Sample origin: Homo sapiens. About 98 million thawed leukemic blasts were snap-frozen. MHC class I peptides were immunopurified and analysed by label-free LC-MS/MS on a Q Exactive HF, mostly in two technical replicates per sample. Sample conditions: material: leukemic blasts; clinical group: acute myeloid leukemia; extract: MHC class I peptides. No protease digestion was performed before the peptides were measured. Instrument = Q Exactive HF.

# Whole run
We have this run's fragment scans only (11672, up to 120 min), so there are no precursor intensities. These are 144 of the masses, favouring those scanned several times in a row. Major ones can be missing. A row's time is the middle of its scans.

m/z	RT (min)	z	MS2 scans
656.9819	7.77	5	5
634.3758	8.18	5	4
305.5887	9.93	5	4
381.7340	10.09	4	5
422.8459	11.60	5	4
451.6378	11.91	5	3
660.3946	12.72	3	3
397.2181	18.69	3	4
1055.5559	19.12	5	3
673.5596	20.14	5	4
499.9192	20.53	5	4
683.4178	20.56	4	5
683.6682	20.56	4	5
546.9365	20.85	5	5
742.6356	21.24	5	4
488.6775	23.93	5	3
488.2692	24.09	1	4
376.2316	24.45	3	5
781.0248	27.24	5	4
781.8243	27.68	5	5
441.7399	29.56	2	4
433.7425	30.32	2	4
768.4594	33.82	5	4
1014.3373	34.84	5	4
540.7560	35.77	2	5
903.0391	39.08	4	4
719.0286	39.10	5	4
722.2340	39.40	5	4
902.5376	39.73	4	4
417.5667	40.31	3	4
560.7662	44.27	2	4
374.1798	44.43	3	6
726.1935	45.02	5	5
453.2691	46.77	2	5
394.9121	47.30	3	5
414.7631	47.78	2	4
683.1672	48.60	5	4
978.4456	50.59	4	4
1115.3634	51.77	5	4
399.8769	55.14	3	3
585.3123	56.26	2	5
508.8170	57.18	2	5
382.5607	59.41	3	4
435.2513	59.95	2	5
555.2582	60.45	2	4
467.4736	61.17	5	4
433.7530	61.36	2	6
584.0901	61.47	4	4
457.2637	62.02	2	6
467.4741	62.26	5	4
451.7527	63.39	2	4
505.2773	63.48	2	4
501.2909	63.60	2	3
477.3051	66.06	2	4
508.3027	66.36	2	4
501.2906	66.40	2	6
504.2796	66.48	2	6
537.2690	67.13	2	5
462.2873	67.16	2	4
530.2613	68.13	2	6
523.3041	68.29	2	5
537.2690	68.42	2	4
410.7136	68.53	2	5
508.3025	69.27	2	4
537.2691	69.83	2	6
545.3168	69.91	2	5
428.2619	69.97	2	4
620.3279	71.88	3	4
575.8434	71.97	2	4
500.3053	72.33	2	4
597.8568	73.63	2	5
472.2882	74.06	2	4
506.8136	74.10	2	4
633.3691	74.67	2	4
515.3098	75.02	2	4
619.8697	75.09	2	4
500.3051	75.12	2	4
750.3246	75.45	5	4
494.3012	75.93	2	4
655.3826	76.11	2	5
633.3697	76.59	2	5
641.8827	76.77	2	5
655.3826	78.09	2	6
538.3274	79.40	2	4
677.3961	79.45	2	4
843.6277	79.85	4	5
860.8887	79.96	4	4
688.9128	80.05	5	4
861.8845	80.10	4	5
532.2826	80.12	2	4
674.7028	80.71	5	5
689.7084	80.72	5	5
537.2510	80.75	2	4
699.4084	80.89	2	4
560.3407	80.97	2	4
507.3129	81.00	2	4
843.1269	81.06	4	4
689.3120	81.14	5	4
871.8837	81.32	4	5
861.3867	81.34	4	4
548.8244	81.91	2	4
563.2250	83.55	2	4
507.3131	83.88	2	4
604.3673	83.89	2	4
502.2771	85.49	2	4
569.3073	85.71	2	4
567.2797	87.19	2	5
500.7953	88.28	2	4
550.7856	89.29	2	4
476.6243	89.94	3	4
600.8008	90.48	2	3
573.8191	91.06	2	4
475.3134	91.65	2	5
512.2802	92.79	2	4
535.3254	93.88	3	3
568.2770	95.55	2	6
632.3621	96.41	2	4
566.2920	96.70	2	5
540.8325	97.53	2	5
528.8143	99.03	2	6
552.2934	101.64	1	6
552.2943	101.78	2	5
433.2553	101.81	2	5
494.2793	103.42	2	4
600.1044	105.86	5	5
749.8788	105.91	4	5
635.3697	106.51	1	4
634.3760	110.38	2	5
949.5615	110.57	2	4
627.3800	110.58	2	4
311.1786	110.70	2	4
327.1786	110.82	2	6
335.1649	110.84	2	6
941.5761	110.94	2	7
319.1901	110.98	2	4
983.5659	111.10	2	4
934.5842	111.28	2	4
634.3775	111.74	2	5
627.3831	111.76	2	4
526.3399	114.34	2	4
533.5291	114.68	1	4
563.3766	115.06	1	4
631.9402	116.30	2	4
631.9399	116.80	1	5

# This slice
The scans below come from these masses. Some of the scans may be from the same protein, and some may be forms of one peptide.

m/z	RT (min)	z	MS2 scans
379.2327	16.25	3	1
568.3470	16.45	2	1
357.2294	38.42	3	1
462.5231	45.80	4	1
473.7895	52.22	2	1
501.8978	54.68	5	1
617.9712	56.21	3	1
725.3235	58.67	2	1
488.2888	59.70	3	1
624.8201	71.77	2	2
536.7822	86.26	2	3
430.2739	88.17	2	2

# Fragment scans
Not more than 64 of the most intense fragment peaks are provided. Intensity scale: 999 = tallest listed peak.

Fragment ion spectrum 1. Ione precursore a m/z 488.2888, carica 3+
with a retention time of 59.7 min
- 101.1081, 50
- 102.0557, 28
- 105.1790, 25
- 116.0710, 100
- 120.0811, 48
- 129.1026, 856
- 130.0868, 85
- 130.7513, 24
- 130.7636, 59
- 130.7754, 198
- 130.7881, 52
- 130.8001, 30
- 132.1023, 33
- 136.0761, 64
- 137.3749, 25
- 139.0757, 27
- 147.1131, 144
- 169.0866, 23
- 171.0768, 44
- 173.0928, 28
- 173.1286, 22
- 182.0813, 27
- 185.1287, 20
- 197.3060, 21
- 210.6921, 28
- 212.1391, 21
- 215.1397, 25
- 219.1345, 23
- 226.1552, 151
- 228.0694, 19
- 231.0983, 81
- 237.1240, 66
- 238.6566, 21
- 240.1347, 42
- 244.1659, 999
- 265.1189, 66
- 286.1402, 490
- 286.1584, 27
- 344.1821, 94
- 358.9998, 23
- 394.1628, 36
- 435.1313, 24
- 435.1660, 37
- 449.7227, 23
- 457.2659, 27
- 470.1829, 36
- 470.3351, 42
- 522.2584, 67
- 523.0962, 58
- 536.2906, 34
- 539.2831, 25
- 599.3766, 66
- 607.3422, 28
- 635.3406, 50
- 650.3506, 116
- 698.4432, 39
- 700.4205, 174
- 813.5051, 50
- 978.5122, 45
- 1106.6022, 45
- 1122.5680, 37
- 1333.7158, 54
ID: KTYEKLTEIIPK (very high, 99%)
From: Integrin beta-2 (ITGB2, P05107)
Peaks accounted for: a1 101.1081, Imm-E 102.0557, y1-H2O 129.1026, y1-NH3 130.0868, Imm-Y 136.0761, y1 147.1131, b2-H2O 212.1391, y2-H2O 226.1552, y2 244.1659, int(LTE) 344.1821, int(TYE) 394.1628, int(LTEI) 457.2659, y4 470.3351, b4 522.2584, y5 599.3766, b5 650.3506, y6 700.4205, y7 813.5051, b9 1106.6022

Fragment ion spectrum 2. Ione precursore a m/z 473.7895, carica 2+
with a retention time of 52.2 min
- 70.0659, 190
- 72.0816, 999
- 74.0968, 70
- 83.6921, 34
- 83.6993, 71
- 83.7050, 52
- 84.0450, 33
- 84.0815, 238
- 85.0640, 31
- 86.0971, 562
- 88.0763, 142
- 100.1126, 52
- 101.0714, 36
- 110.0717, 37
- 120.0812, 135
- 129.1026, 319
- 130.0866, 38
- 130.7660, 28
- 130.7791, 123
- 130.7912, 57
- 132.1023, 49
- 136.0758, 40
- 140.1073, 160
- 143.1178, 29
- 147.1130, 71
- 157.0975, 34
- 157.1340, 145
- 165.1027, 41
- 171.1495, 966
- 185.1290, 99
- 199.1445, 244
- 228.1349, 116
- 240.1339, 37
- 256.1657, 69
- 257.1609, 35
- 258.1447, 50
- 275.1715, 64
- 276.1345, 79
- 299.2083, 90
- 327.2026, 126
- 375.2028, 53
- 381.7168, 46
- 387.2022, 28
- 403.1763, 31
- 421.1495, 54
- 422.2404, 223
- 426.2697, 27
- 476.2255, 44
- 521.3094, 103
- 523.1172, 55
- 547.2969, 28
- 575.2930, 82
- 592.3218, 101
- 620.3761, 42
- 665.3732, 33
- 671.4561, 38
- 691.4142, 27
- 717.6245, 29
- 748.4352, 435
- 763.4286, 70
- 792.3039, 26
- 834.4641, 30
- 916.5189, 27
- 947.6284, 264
ID: VVGAVVFQK (very high, 99%)
From: Vesicular integral-membrane protein VIP36 (LMAN2, Q12907)
Peaks accounted for: Imm-V 72.0816, Imm-Q-NH3 84.0450, Imm-K-NH3 84.0815, Imm-Q 101.0714, Imm-F 120.0812, y1-H2O 129.1026, y1-NH3 130.0866, y1 147.1130, int(VG) 157.0975, a2 171.1495, b2 199.1445, int(VGA) 228.1349, b3 256.1657, y2-H2O 257.1609, y2-NH3 258.1447, y2 275.1715, int(FQ) 276.1345, a4 299.2083, b4 327.2026, int(VFQ) 375.2028, y3 422.2404, b5 426.2697, y4 521.3094, y5 620.3761, y6 691.4142, y7 748.4352

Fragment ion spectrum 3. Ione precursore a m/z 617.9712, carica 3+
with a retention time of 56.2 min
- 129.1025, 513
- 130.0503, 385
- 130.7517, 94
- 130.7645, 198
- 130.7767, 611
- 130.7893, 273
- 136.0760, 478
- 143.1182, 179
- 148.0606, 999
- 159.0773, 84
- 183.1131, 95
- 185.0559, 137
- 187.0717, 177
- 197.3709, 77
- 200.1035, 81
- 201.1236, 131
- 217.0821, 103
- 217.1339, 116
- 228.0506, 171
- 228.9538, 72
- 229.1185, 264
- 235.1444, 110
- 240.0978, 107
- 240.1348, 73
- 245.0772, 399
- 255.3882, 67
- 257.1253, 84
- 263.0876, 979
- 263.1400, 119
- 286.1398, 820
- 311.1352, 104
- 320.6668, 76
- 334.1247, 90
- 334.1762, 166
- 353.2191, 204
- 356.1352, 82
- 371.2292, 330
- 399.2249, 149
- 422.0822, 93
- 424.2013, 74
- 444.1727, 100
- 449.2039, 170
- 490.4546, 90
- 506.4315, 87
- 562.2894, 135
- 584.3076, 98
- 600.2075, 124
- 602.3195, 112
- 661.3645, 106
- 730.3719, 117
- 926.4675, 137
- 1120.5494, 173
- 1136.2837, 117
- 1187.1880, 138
ID: LDGIYVSEKGTVQQADE (very high, 99%)
From: Large ribosomal subunit protein uL6 (RPL9, P32969)
Peaks accounted for: y1-H2O 130.0503, Imm-Y 136.0760, y1 148.0606, int(GT) 159.0773, int(AD) 187.0717, int(QA) 200.1035, a2 201.1236, int(SE) 217.0821, b2 229.1185, int(YV-CO) 235.1444, y2-H2O 245.0772, int(QQ) 257.1253, y2 263.0876, int(YV) 263.1400, b3 286.1398, y3 334.1247, int(GIY) 334.1762, a4 371.2292, b4 399.2249, y4-H2O 444.1727, int(DGIY) 449.2039, b5 562.2894, b7-H2O 730.3719

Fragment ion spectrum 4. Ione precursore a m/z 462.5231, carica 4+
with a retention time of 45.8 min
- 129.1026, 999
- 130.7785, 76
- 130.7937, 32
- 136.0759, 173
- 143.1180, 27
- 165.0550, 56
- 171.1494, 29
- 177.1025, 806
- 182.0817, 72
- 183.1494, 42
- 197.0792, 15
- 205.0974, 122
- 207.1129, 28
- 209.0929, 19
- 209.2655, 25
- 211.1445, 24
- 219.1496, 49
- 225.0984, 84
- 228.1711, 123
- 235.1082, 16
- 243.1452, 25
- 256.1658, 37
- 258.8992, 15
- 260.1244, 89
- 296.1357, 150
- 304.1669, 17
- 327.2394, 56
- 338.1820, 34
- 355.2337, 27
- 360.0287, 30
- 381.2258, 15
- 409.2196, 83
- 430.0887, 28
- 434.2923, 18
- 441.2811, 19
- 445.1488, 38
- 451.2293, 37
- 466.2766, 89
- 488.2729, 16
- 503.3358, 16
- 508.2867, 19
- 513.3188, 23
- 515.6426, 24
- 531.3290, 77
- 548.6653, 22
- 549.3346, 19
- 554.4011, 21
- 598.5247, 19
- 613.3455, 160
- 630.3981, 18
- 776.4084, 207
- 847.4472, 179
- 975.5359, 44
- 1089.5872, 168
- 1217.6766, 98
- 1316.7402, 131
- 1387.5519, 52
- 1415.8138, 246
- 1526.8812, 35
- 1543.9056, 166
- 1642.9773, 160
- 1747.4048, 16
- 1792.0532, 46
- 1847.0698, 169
ID: GFVKVVKNKAYFKRY (very high, 99%)
From: Large ribosomal subunit protein uL18 (RPL5, P46777)
Peaks accounted for: Imm-Y 136.0759, a2 177.1025, y1 182.0817, b2 205.0974, int(AY-CO) 207.1129, int(VK) 228.1711, int(AY) 235.1082, int(KN) 243.1452, b3 304.1669, int(VKV) 327.2394, y2 338.1820, int(VVKN) 441.2811, y3 466.2766, y7^2+ 488.2729, a5 503.3358, b5-H2O 513.3188, b5 531.3290, y4 613.3455, b6 630.3981, y5 776.4084, y6 847.4472, y7 975.5359, y8 1089.5872, y9 1217.6766, y10 1316.7402, y11 1415.8138, y12-NH3 1526.8812, y12 1543.9056, y13 1642.9773, precursor 1847.0698

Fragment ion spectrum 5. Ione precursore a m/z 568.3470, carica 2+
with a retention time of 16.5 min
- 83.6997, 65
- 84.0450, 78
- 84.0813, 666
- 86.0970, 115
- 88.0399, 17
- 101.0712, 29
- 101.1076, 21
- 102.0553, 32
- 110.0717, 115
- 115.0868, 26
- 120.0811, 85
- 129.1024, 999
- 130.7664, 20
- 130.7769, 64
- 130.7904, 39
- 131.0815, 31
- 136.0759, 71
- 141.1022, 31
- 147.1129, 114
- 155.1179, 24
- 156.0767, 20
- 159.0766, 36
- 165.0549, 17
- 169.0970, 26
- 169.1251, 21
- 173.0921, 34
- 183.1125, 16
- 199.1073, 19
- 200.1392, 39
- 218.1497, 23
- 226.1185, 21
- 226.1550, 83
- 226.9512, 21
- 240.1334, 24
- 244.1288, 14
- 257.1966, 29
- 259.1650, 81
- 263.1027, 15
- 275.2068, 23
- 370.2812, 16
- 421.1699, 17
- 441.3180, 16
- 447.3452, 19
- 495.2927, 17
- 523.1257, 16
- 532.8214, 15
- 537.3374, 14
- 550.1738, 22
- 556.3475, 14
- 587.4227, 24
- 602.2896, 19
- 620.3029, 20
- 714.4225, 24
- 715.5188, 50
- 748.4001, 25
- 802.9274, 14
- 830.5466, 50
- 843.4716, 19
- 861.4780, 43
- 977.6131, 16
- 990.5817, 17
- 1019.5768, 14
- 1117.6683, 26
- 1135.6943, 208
ID: ASFDKAKLKK (very high, 99%)
From: Thymosin beta-10 (TMSB10, P63313)
Peaks accounted for: Imm-K-NH3 84.0813, Imm-L/I 86.0970, Imm-D 88.0399, Imm-K 101.1076, Imm-F 120.0811, y1-H2O 129.1024, a2 131.0815, y1 147.1129, b2 159.0766, y2-H2O 257.1966, y2 275.2068, y3-H2O 370.2812, b4 421.1699, b9^2+ 495.2927, y9^2+ 532.8214, y5 587.4227, b6-H2O 602.2896, b6 620.3029, y6 715.5188, b7 748.4001, y7 830.5466, b8-H2O 843.4716, b8 861.4780, y8 977.6131

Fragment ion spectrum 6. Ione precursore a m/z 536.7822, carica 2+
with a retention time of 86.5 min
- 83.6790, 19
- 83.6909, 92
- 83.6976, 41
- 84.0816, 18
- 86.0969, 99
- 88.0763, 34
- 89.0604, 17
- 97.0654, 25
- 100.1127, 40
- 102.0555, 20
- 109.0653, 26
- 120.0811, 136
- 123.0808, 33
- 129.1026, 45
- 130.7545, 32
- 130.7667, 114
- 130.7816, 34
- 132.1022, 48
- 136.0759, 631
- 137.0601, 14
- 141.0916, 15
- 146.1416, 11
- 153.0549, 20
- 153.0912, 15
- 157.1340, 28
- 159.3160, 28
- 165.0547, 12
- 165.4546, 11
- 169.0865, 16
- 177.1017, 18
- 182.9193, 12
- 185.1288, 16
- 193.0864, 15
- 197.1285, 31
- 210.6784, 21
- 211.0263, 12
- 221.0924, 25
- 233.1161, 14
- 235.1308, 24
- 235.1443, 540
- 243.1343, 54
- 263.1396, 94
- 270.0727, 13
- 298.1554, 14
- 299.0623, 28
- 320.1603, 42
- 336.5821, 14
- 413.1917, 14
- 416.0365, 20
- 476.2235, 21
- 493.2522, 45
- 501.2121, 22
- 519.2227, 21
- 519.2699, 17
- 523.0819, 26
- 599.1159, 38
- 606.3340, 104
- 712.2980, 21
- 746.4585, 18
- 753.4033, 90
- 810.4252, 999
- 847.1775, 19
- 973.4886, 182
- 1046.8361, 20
ID: VYGFMMLVL (high, 95%)
From: Transmembrane 9 superfamily member 3 (TM9SF3, Q9HD45)
Peaks accounted for: Imm-L/I 86.0969, Imm-F 120.0811, y1 132.1022, Imm-Y 136.0759, int(YG) 221.0924, a2 235.1443, b2 263.1396, b3 320.1603, y5 606.3340, y6 753.4033, y7 810.4252, y8 973.4886

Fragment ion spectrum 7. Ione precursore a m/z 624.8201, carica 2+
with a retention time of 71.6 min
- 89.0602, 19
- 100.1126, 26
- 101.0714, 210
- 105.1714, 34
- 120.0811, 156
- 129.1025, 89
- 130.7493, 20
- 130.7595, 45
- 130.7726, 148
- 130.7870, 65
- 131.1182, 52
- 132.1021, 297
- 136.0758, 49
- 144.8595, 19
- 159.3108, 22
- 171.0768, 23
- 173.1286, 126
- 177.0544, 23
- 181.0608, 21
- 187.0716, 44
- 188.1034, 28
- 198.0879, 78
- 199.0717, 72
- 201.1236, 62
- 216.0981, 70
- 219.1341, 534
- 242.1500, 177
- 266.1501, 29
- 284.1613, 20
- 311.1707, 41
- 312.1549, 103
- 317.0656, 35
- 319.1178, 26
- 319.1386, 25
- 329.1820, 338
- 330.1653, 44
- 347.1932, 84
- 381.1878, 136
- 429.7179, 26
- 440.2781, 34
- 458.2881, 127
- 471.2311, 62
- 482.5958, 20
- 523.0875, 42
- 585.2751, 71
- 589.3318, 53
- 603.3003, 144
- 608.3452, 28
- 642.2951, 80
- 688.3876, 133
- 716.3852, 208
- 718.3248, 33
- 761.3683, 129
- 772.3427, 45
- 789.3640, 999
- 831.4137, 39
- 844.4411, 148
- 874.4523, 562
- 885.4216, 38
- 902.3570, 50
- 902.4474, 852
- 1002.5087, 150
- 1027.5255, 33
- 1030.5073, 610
ID: ADQRNGFIQSL (very high, 99%)
From: Immunoglobulin G-binding protein A (spa, P38507, Staphylococcus aureus), a common contaminant
Peaks accounted for: Imm-Q 101.0714, Imm-F 120.0811, y1 132.1021, b2 187.0716, int(QS-CO) 188.1034, int(QS-H2O) 198.0879, y2-H2O 201.1236, int(QS) 216.0981, y2 219.1341, int(IQ) 242.1500, int(NGF) 319.1386, y3-H2O 329.1820, y3-NH3 330.1653, y3 347.1932, b4 471.2311, b5 585.2751, y5-H2O 589.3318, b6 642.2951, a7 761.3683, b7-NH3 772.3427, b7 789.3640, a8 874.4523, b8-NH3 885.4216, b8 902.4474, a9 1002.5087, b9 1030.5073

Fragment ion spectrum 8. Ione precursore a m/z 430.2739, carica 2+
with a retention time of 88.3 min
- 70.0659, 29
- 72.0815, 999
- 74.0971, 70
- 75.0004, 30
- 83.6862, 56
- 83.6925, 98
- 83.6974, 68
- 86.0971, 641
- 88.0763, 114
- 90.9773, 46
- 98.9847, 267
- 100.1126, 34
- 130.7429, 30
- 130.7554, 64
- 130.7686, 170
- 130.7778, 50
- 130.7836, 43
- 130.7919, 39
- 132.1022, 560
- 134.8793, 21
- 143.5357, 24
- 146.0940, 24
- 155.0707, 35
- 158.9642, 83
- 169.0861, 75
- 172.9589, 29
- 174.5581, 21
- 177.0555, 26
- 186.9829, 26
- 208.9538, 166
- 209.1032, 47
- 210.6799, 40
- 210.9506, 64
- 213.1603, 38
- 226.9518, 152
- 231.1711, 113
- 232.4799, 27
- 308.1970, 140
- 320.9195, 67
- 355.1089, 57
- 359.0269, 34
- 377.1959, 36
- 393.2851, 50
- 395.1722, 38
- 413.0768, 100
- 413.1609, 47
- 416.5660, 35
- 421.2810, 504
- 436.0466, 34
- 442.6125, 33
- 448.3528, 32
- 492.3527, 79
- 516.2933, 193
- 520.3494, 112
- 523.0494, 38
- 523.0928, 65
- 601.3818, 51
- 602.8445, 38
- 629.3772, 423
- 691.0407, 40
ID: no reliable match

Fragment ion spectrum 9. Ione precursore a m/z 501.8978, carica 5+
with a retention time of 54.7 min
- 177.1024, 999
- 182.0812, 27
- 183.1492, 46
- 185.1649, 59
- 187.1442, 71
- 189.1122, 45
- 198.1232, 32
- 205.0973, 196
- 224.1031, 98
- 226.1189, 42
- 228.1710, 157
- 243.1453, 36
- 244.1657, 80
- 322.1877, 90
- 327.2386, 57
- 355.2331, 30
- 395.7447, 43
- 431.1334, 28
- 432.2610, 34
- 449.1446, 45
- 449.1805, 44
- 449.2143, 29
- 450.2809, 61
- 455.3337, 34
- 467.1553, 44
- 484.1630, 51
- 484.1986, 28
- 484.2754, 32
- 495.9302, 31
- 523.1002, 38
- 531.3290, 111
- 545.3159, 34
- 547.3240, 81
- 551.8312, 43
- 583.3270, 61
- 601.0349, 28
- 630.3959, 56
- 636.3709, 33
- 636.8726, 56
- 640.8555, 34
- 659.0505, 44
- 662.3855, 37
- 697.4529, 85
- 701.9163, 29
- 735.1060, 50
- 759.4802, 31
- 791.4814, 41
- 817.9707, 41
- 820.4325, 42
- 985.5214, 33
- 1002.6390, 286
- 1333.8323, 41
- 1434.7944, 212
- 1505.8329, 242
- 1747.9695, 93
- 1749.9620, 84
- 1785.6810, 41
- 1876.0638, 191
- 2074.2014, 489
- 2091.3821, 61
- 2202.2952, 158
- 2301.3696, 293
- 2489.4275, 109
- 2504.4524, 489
Relative to scan 4, the neutral mass is about 658.39 Da heavier. Recurring here: that scan's b2, b5 and b6. Moved by the same mass: that scan's y5 to 1434.7944 (y10 here), y6 to 1505.8329 (y11 here), y8 to 1747.9695 (y13 here), y9 to 1876.0638 (y14 here), y11 to 2074.2014 (y16 here).
ID: GFVKVVKNKAYFKRYQVKFR (very high, 99%)
From: Large ribosomal subunit protein uL18 (RPL5, P46777)
Peaks accounted for: a2 177.1024, b2 205.0973, int(VK) 228.1710, int(KN) 243.1453, y2 322.1877, int(VKV) 327.2386, b4 432.2610, y3 450.2809, int(KVVK) 455.3337, b5 531.3290, y12^3+ 545.3159, y13^3+ 583.3270, b6 630.3959, y9^2+ 636.3709, y15^3+ 659.0505, y10 1434.7944, y11 1505.8329, y13 1747.9695, y14 1876.0638, y16 2074.2014, y17 2202.2952, y18 2301.3696

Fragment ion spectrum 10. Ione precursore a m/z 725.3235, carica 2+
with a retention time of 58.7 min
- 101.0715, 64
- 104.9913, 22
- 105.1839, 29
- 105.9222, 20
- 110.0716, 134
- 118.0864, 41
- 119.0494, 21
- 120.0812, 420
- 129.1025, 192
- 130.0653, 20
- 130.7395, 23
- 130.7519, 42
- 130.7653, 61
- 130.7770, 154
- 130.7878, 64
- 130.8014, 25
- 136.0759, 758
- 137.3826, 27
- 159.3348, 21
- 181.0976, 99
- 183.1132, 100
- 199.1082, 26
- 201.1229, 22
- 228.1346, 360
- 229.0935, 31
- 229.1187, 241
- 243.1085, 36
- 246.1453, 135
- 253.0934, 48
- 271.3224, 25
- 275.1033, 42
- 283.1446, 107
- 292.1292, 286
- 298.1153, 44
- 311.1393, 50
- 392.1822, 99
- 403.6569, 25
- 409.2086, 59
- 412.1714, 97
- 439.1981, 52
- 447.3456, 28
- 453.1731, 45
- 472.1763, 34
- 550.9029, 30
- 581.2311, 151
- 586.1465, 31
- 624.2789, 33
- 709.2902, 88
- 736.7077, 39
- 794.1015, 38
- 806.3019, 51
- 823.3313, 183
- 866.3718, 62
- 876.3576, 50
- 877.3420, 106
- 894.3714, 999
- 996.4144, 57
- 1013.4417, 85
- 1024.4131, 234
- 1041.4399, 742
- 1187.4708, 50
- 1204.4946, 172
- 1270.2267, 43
ID: HDEAQQNAFYQV (very high, 99%)
From: Immunoglobulin G-binding protein A (spa, P38507, Staphylococcus aureus), a common contaminant
Peaks accounted for: Imm-Q 101.0715, Imm-H 110.0716, y1 118.0864, Imm-F 120.0812, Imm-Y 136.0759, y2-H2O 228.1346, y2-NH3 229.1187, int(QN) 243.1085, y2 246.1453, b2 253.0934, int(FY-CO) 283.1446, int(YQ) 292.1292, int(FY) 311.1393, y3-NH3 392.1822, b7-NH3^2+ 403.6569, y3 409.2086, b7^2+ 412.1714, int(FYQ) 439.1981, b4 453.1731, b5 581.2311, b6 709.2902, b7-NH3 806.3019, b7 823.3313, a8 866.3718, b8-H2O 876.3576, b8-NH3 877.3420, b8 894.3714, a9 1013.4417, b9-NH3 1024.4131, b9 1041.4399, b10-NH3 1187.4708, b10 1204.4946

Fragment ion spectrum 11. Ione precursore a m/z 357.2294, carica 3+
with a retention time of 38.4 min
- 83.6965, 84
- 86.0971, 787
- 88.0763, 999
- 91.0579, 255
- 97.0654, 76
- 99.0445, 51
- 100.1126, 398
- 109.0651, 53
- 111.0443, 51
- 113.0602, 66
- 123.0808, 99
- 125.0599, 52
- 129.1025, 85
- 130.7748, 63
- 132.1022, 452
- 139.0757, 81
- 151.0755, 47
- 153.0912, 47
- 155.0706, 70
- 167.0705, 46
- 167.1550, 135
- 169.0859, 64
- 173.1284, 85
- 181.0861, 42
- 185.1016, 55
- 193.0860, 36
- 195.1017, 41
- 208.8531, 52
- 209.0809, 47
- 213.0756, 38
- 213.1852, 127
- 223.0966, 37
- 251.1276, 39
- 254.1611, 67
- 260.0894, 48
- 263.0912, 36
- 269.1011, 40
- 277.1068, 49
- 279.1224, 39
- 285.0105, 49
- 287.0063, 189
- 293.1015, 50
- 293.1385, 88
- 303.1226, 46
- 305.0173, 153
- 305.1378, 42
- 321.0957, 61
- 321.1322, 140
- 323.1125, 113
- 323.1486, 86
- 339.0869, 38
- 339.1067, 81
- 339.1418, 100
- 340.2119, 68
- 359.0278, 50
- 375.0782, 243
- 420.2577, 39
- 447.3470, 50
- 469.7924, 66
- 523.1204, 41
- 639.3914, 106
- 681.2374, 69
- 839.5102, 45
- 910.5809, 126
ID: RPKEKSLVL (moderate, 65%)
From: Interferon regulatory factor 7 (IRF7, Q92985), if the peptide is right
Peaks accounted for: Imm-L/I 86.0971, y1 132.1022, b2 254.1611, b7^2+ 420.2577, b8^2+ 469.7924, b5 639.3914, b7 839.5102

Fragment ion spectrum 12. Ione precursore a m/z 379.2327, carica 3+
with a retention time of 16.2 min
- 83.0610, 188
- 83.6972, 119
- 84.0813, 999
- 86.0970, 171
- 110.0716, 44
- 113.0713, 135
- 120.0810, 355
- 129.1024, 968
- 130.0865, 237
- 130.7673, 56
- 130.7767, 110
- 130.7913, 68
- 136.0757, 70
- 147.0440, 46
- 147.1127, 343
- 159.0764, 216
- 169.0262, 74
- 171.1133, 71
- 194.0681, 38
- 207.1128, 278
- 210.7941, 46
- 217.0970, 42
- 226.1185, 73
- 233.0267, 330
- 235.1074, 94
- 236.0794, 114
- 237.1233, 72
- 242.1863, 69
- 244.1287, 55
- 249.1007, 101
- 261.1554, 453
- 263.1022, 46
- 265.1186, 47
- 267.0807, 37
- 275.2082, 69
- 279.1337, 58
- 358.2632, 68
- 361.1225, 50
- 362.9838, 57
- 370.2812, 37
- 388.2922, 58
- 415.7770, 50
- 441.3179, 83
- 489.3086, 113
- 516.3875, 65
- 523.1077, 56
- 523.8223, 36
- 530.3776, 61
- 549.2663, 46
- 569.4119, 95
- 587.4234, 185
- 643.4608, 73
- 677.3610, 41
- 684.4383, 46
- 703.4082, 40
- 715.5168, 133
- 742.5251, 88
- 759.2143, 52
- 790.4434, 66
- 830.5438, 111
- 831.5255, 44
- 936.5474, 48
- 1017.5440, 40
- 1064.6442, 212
Same neutral mass as scan 5, in a different charge state and at about the same time. The peaks in common include that scan's b2, y1, y2, y5, y6 and y7.
ID: ASFDKAKLKK (very high, 99%)
From: Thymosin beta-10 (TMSB10, P63313)
Peaks accounted for: Imm-K-NH3 84.0813, Imm-L/I 86.0970, Imm-F 120.0810, y1-H2O 129.1024, y1-NH3 130.0865, y1 147.1127, b2 159.0764, y2 275.2082, y6^2+ 358.2632, y3-H2O 370.2812, y3 388.2922, y7^2+ 415.7770, int(KAKL) 441.3179, y8^2+ 489.3086, y4 516.3875, y9-H2O^2+ 523.8223, b5 549.2663, y5 587.4234, y6 715.5168, y7 830.5438, y9 1064.6442

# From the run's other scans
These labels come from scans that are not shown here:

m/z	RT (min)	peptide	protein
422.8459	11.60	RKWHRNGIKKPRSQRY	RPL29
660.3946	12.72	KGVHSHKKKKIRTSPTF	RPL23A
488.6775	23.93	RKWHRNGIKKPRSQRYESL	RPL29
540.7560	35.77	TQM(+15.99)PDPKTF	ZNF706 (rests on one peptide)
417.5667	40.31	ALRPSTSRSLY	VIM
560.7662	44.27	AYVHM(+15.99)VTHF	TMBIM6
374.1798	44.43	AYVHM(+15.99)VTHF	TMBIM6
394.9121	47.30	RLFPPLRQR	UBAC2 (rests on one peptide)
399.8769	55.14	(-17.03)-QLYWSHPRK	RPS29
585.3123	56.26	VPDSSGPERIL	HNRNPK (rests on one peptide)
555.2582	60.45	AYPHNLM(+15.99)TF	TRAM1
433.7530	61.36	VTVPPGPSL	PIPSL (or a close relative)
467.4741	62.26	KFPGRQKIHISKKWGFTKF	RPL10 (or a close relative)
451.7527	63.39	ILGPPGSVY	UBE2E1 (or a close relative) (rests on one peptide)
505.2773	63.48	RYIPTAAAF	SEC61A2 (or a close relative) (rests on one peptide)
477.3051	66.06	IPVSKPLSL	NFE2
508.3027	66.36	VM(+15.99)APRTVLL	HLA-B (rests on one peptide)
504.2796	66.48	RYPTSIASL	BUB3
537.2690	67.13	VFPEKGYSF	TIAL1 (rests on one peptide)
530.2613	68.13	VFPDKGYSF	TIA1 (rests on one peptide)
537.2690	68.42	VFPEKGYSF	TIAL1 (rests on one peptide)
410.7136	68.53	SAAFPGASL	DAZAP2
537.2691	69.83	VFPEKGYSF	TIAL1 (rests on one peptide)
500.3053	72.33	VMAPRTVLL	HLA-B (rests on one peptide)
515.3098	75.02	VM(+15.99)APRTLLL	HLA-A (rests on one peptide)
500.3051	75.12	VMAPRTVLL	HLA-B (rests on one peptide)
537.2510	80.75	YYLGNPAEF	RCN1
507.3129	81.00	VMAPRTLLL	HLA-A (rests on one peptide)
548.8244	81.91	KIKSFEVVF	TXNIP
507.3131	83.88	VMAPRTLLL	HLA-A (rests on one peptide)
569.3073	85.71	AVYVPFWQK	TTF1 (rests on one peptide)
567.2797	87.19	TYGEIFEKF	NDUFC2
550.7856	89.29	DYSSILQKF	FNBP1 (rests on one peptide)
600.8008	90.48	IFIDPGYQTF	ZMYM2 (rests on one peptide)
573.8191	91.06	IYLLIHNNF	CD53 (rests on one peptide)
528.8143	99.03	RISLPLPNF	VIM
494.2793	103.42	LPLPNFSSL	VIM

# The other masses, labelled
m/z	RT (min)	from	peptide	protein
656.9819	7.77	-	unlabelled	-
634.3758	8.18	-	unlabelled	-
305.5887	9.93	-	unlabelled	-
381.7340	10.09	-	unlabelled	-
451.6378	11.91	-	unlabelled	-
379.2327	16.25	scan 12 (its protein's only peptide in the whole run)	ASFDKAKLKK	TMSB10 (rests on one peptide)
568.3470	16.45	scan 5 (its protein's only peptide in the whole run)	ASFDKAKLKK	TMSB10 (rests on one peptide)
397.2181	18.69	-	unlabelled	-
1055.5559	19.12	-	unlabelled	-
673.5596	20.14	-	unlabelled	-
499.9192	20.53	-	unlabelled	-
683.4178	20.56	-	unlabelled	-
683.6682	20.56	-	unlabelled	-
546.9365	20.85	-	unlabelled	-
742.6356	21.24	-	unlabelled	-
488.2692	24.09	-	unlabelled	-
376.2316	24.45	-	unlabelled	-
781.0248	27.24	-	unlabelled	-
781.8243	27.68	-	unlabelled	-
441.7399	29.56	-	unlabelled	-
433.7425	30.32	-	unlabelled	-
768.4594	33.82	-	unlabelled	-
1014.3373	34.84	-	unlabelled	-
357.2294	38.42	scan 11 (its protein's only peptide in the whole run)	RPKEKSLVL (uncertain)	IRF7, if the peptide is right (rests on one peptide)
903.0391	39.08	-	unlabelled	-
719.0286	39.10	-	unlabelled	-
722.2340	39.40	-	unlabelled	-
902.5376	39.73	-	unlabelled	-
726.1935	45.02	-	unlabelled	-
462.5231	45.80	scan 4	GFVKVVKNKAYFKRY	RPL5
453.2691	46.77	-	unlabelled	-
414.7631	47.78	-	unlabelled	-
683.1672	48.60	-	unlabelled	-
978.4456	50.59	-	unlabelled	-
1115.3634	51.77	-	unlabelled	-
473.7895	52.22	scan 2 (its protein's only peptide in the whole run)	VVGAVVFQK	LMAN2 (rests on one peptide)
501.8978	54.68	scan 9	GFVKVVKNKAYFKRYQVKFR	RPL5
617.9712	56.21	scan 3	LDGIYVSEKGTVQQADE	RPL9
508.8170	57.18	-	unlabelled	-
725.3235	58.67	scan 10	HDEAQQNAFYQV	spa of Staphylococcus aureus, a contaminant
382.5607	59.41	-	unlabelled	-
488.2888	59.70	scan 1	KTYEKLTEIIPK	ITGB2
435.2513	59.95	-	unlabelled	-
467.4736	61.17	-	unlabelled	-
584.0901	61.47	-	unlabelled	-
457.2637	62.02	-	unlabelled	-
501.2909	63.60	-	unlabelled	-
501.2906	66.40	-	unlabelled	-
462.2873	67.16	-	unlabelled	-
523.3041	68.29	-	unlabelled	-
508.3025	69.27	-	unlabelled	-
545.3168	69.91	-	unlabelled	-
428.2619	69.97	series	likely a PEG-type polymer or detergent, one of a series 44.026 Da apart in neutral mass	-
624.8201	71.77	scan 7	ADQRNGFIQSL	spa of Staphylococcus aureus, a contaminant
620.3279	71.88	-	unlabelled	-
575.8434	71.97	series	likely a PEG-type polymer or detergent, one of a series 44.026 Da apart in neutral mass	-
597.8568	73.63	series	likely a PEG-type polymer or detergent, one of a series 44.026 Da apart in neutral mass	-
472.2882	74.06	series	likely a PEG-type polymer or detergent, one of a series 44.026 Da apart in neutral mass	-
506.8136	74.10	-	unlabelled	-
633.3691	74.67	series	likely a PEG-type polymer or detergent, one of a series 44.026 Da apart in neutral mass	-
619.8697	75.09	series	likely a PEG-type polymer or detergent, one of a series 44.026 Da apart in neutral mass	-
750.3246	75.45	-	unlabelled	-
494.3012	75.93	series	likely a PEG-type polymer or detergent, one of a series 44.026 Da apart in neutral mass	-
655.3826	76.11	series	likely a PEG-type polymer or detergent, one of a series 44.026 Da apart in neutral mass	-
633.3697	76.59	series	likely a PEG-type polymer or detergent, one of a series 44.026 Da apart in neutral mass	-
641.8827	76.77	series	likely a PEG-type polymer or detergent, one of a series 44.026 Da apart in neutral mass	-
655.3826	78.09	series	likely a PEG-type polymer or detergent, one of a series 44.026 Da apart in neutral mass	-
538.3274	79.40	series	likely a PEG-type polymer or detergent, one of a series 44.026 Da apart in neutral mass	-
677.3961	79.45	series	likely a PEG-type polymer or detergent, one of a series 44.026 Da apart in neutral mass	-
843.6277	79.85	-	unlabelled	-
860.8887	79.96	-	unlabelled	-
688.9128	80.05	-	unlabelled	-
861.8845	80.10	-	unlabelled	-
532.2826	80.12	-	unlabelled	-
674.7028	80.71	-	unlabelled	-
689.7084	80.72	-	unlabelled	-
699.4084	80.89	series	likely a PEG-type polymer or detergent, one of a series 44.026 Da apart in neutral mass	-
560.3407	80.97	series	likely a PEG-type polymer or detergent, one of a series 44.026 Da apart in neutral mass	-
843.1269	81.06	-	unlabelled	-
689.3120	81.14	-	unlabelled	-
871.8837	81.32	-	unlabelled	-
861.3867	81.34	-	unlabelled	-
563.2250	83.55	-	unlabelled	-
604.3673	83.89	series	likely a PEG-type polymer or detergent, one of a series 44.026 Da apart in neutral mass	-
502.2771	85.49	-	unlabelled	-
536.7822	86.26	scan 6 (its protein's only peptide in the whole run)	VYGFMMLVL	TM9SF3 (rests on one peptide)
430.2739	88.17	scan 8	unlabelled	-
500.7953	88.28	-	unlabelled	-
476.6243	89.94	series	likely a PEG-type polymer or detergent, one of a series 44.026 Da apart in neutral mass	-
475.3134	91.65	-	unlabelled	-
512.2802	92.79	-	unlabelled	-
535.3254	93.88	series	likely a PEG-type polymer or detergent, one of a series 44.026 Da apart in neutral mass	-
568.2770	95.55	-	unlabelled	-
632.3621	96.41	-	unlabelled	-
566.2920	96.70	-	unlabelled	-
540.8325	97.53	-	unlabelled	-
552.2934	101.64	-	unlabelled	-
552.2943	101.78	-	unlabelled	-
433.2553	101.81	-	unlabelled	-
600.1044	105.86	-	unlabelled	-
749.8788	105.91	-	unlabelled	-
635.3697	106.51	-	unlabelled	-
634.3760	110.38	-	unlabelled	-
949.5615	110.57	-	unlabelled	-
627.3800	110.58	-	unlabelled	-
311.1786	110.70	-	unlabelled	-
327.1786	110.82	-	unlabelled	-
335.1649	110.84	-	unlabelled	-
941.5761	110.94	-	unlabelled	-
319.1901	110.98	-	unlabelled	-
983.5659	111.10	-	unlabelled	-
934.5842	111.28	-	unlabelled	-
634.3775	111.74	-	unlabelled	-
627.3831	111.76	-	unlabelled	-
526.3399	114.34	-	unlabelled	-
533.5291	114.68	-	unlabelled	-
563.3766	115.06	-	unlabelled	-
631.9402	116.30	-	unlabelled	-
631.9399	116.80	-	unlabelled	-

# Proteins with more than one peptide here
- Scans 4 and 9: 2 peptides of Large ribosomal subunit protein uL18 (RPL5, P46777). These scans cover residues 2-21 of its 297 residues.
- Scans 7 and 10: 2 peptides of Immunoglobulin G-binding protein A (spa, P38507, Staphylococcus aureus), a common contaminant. These scans cover residues 39-50 and 58-68 of its 508 residues.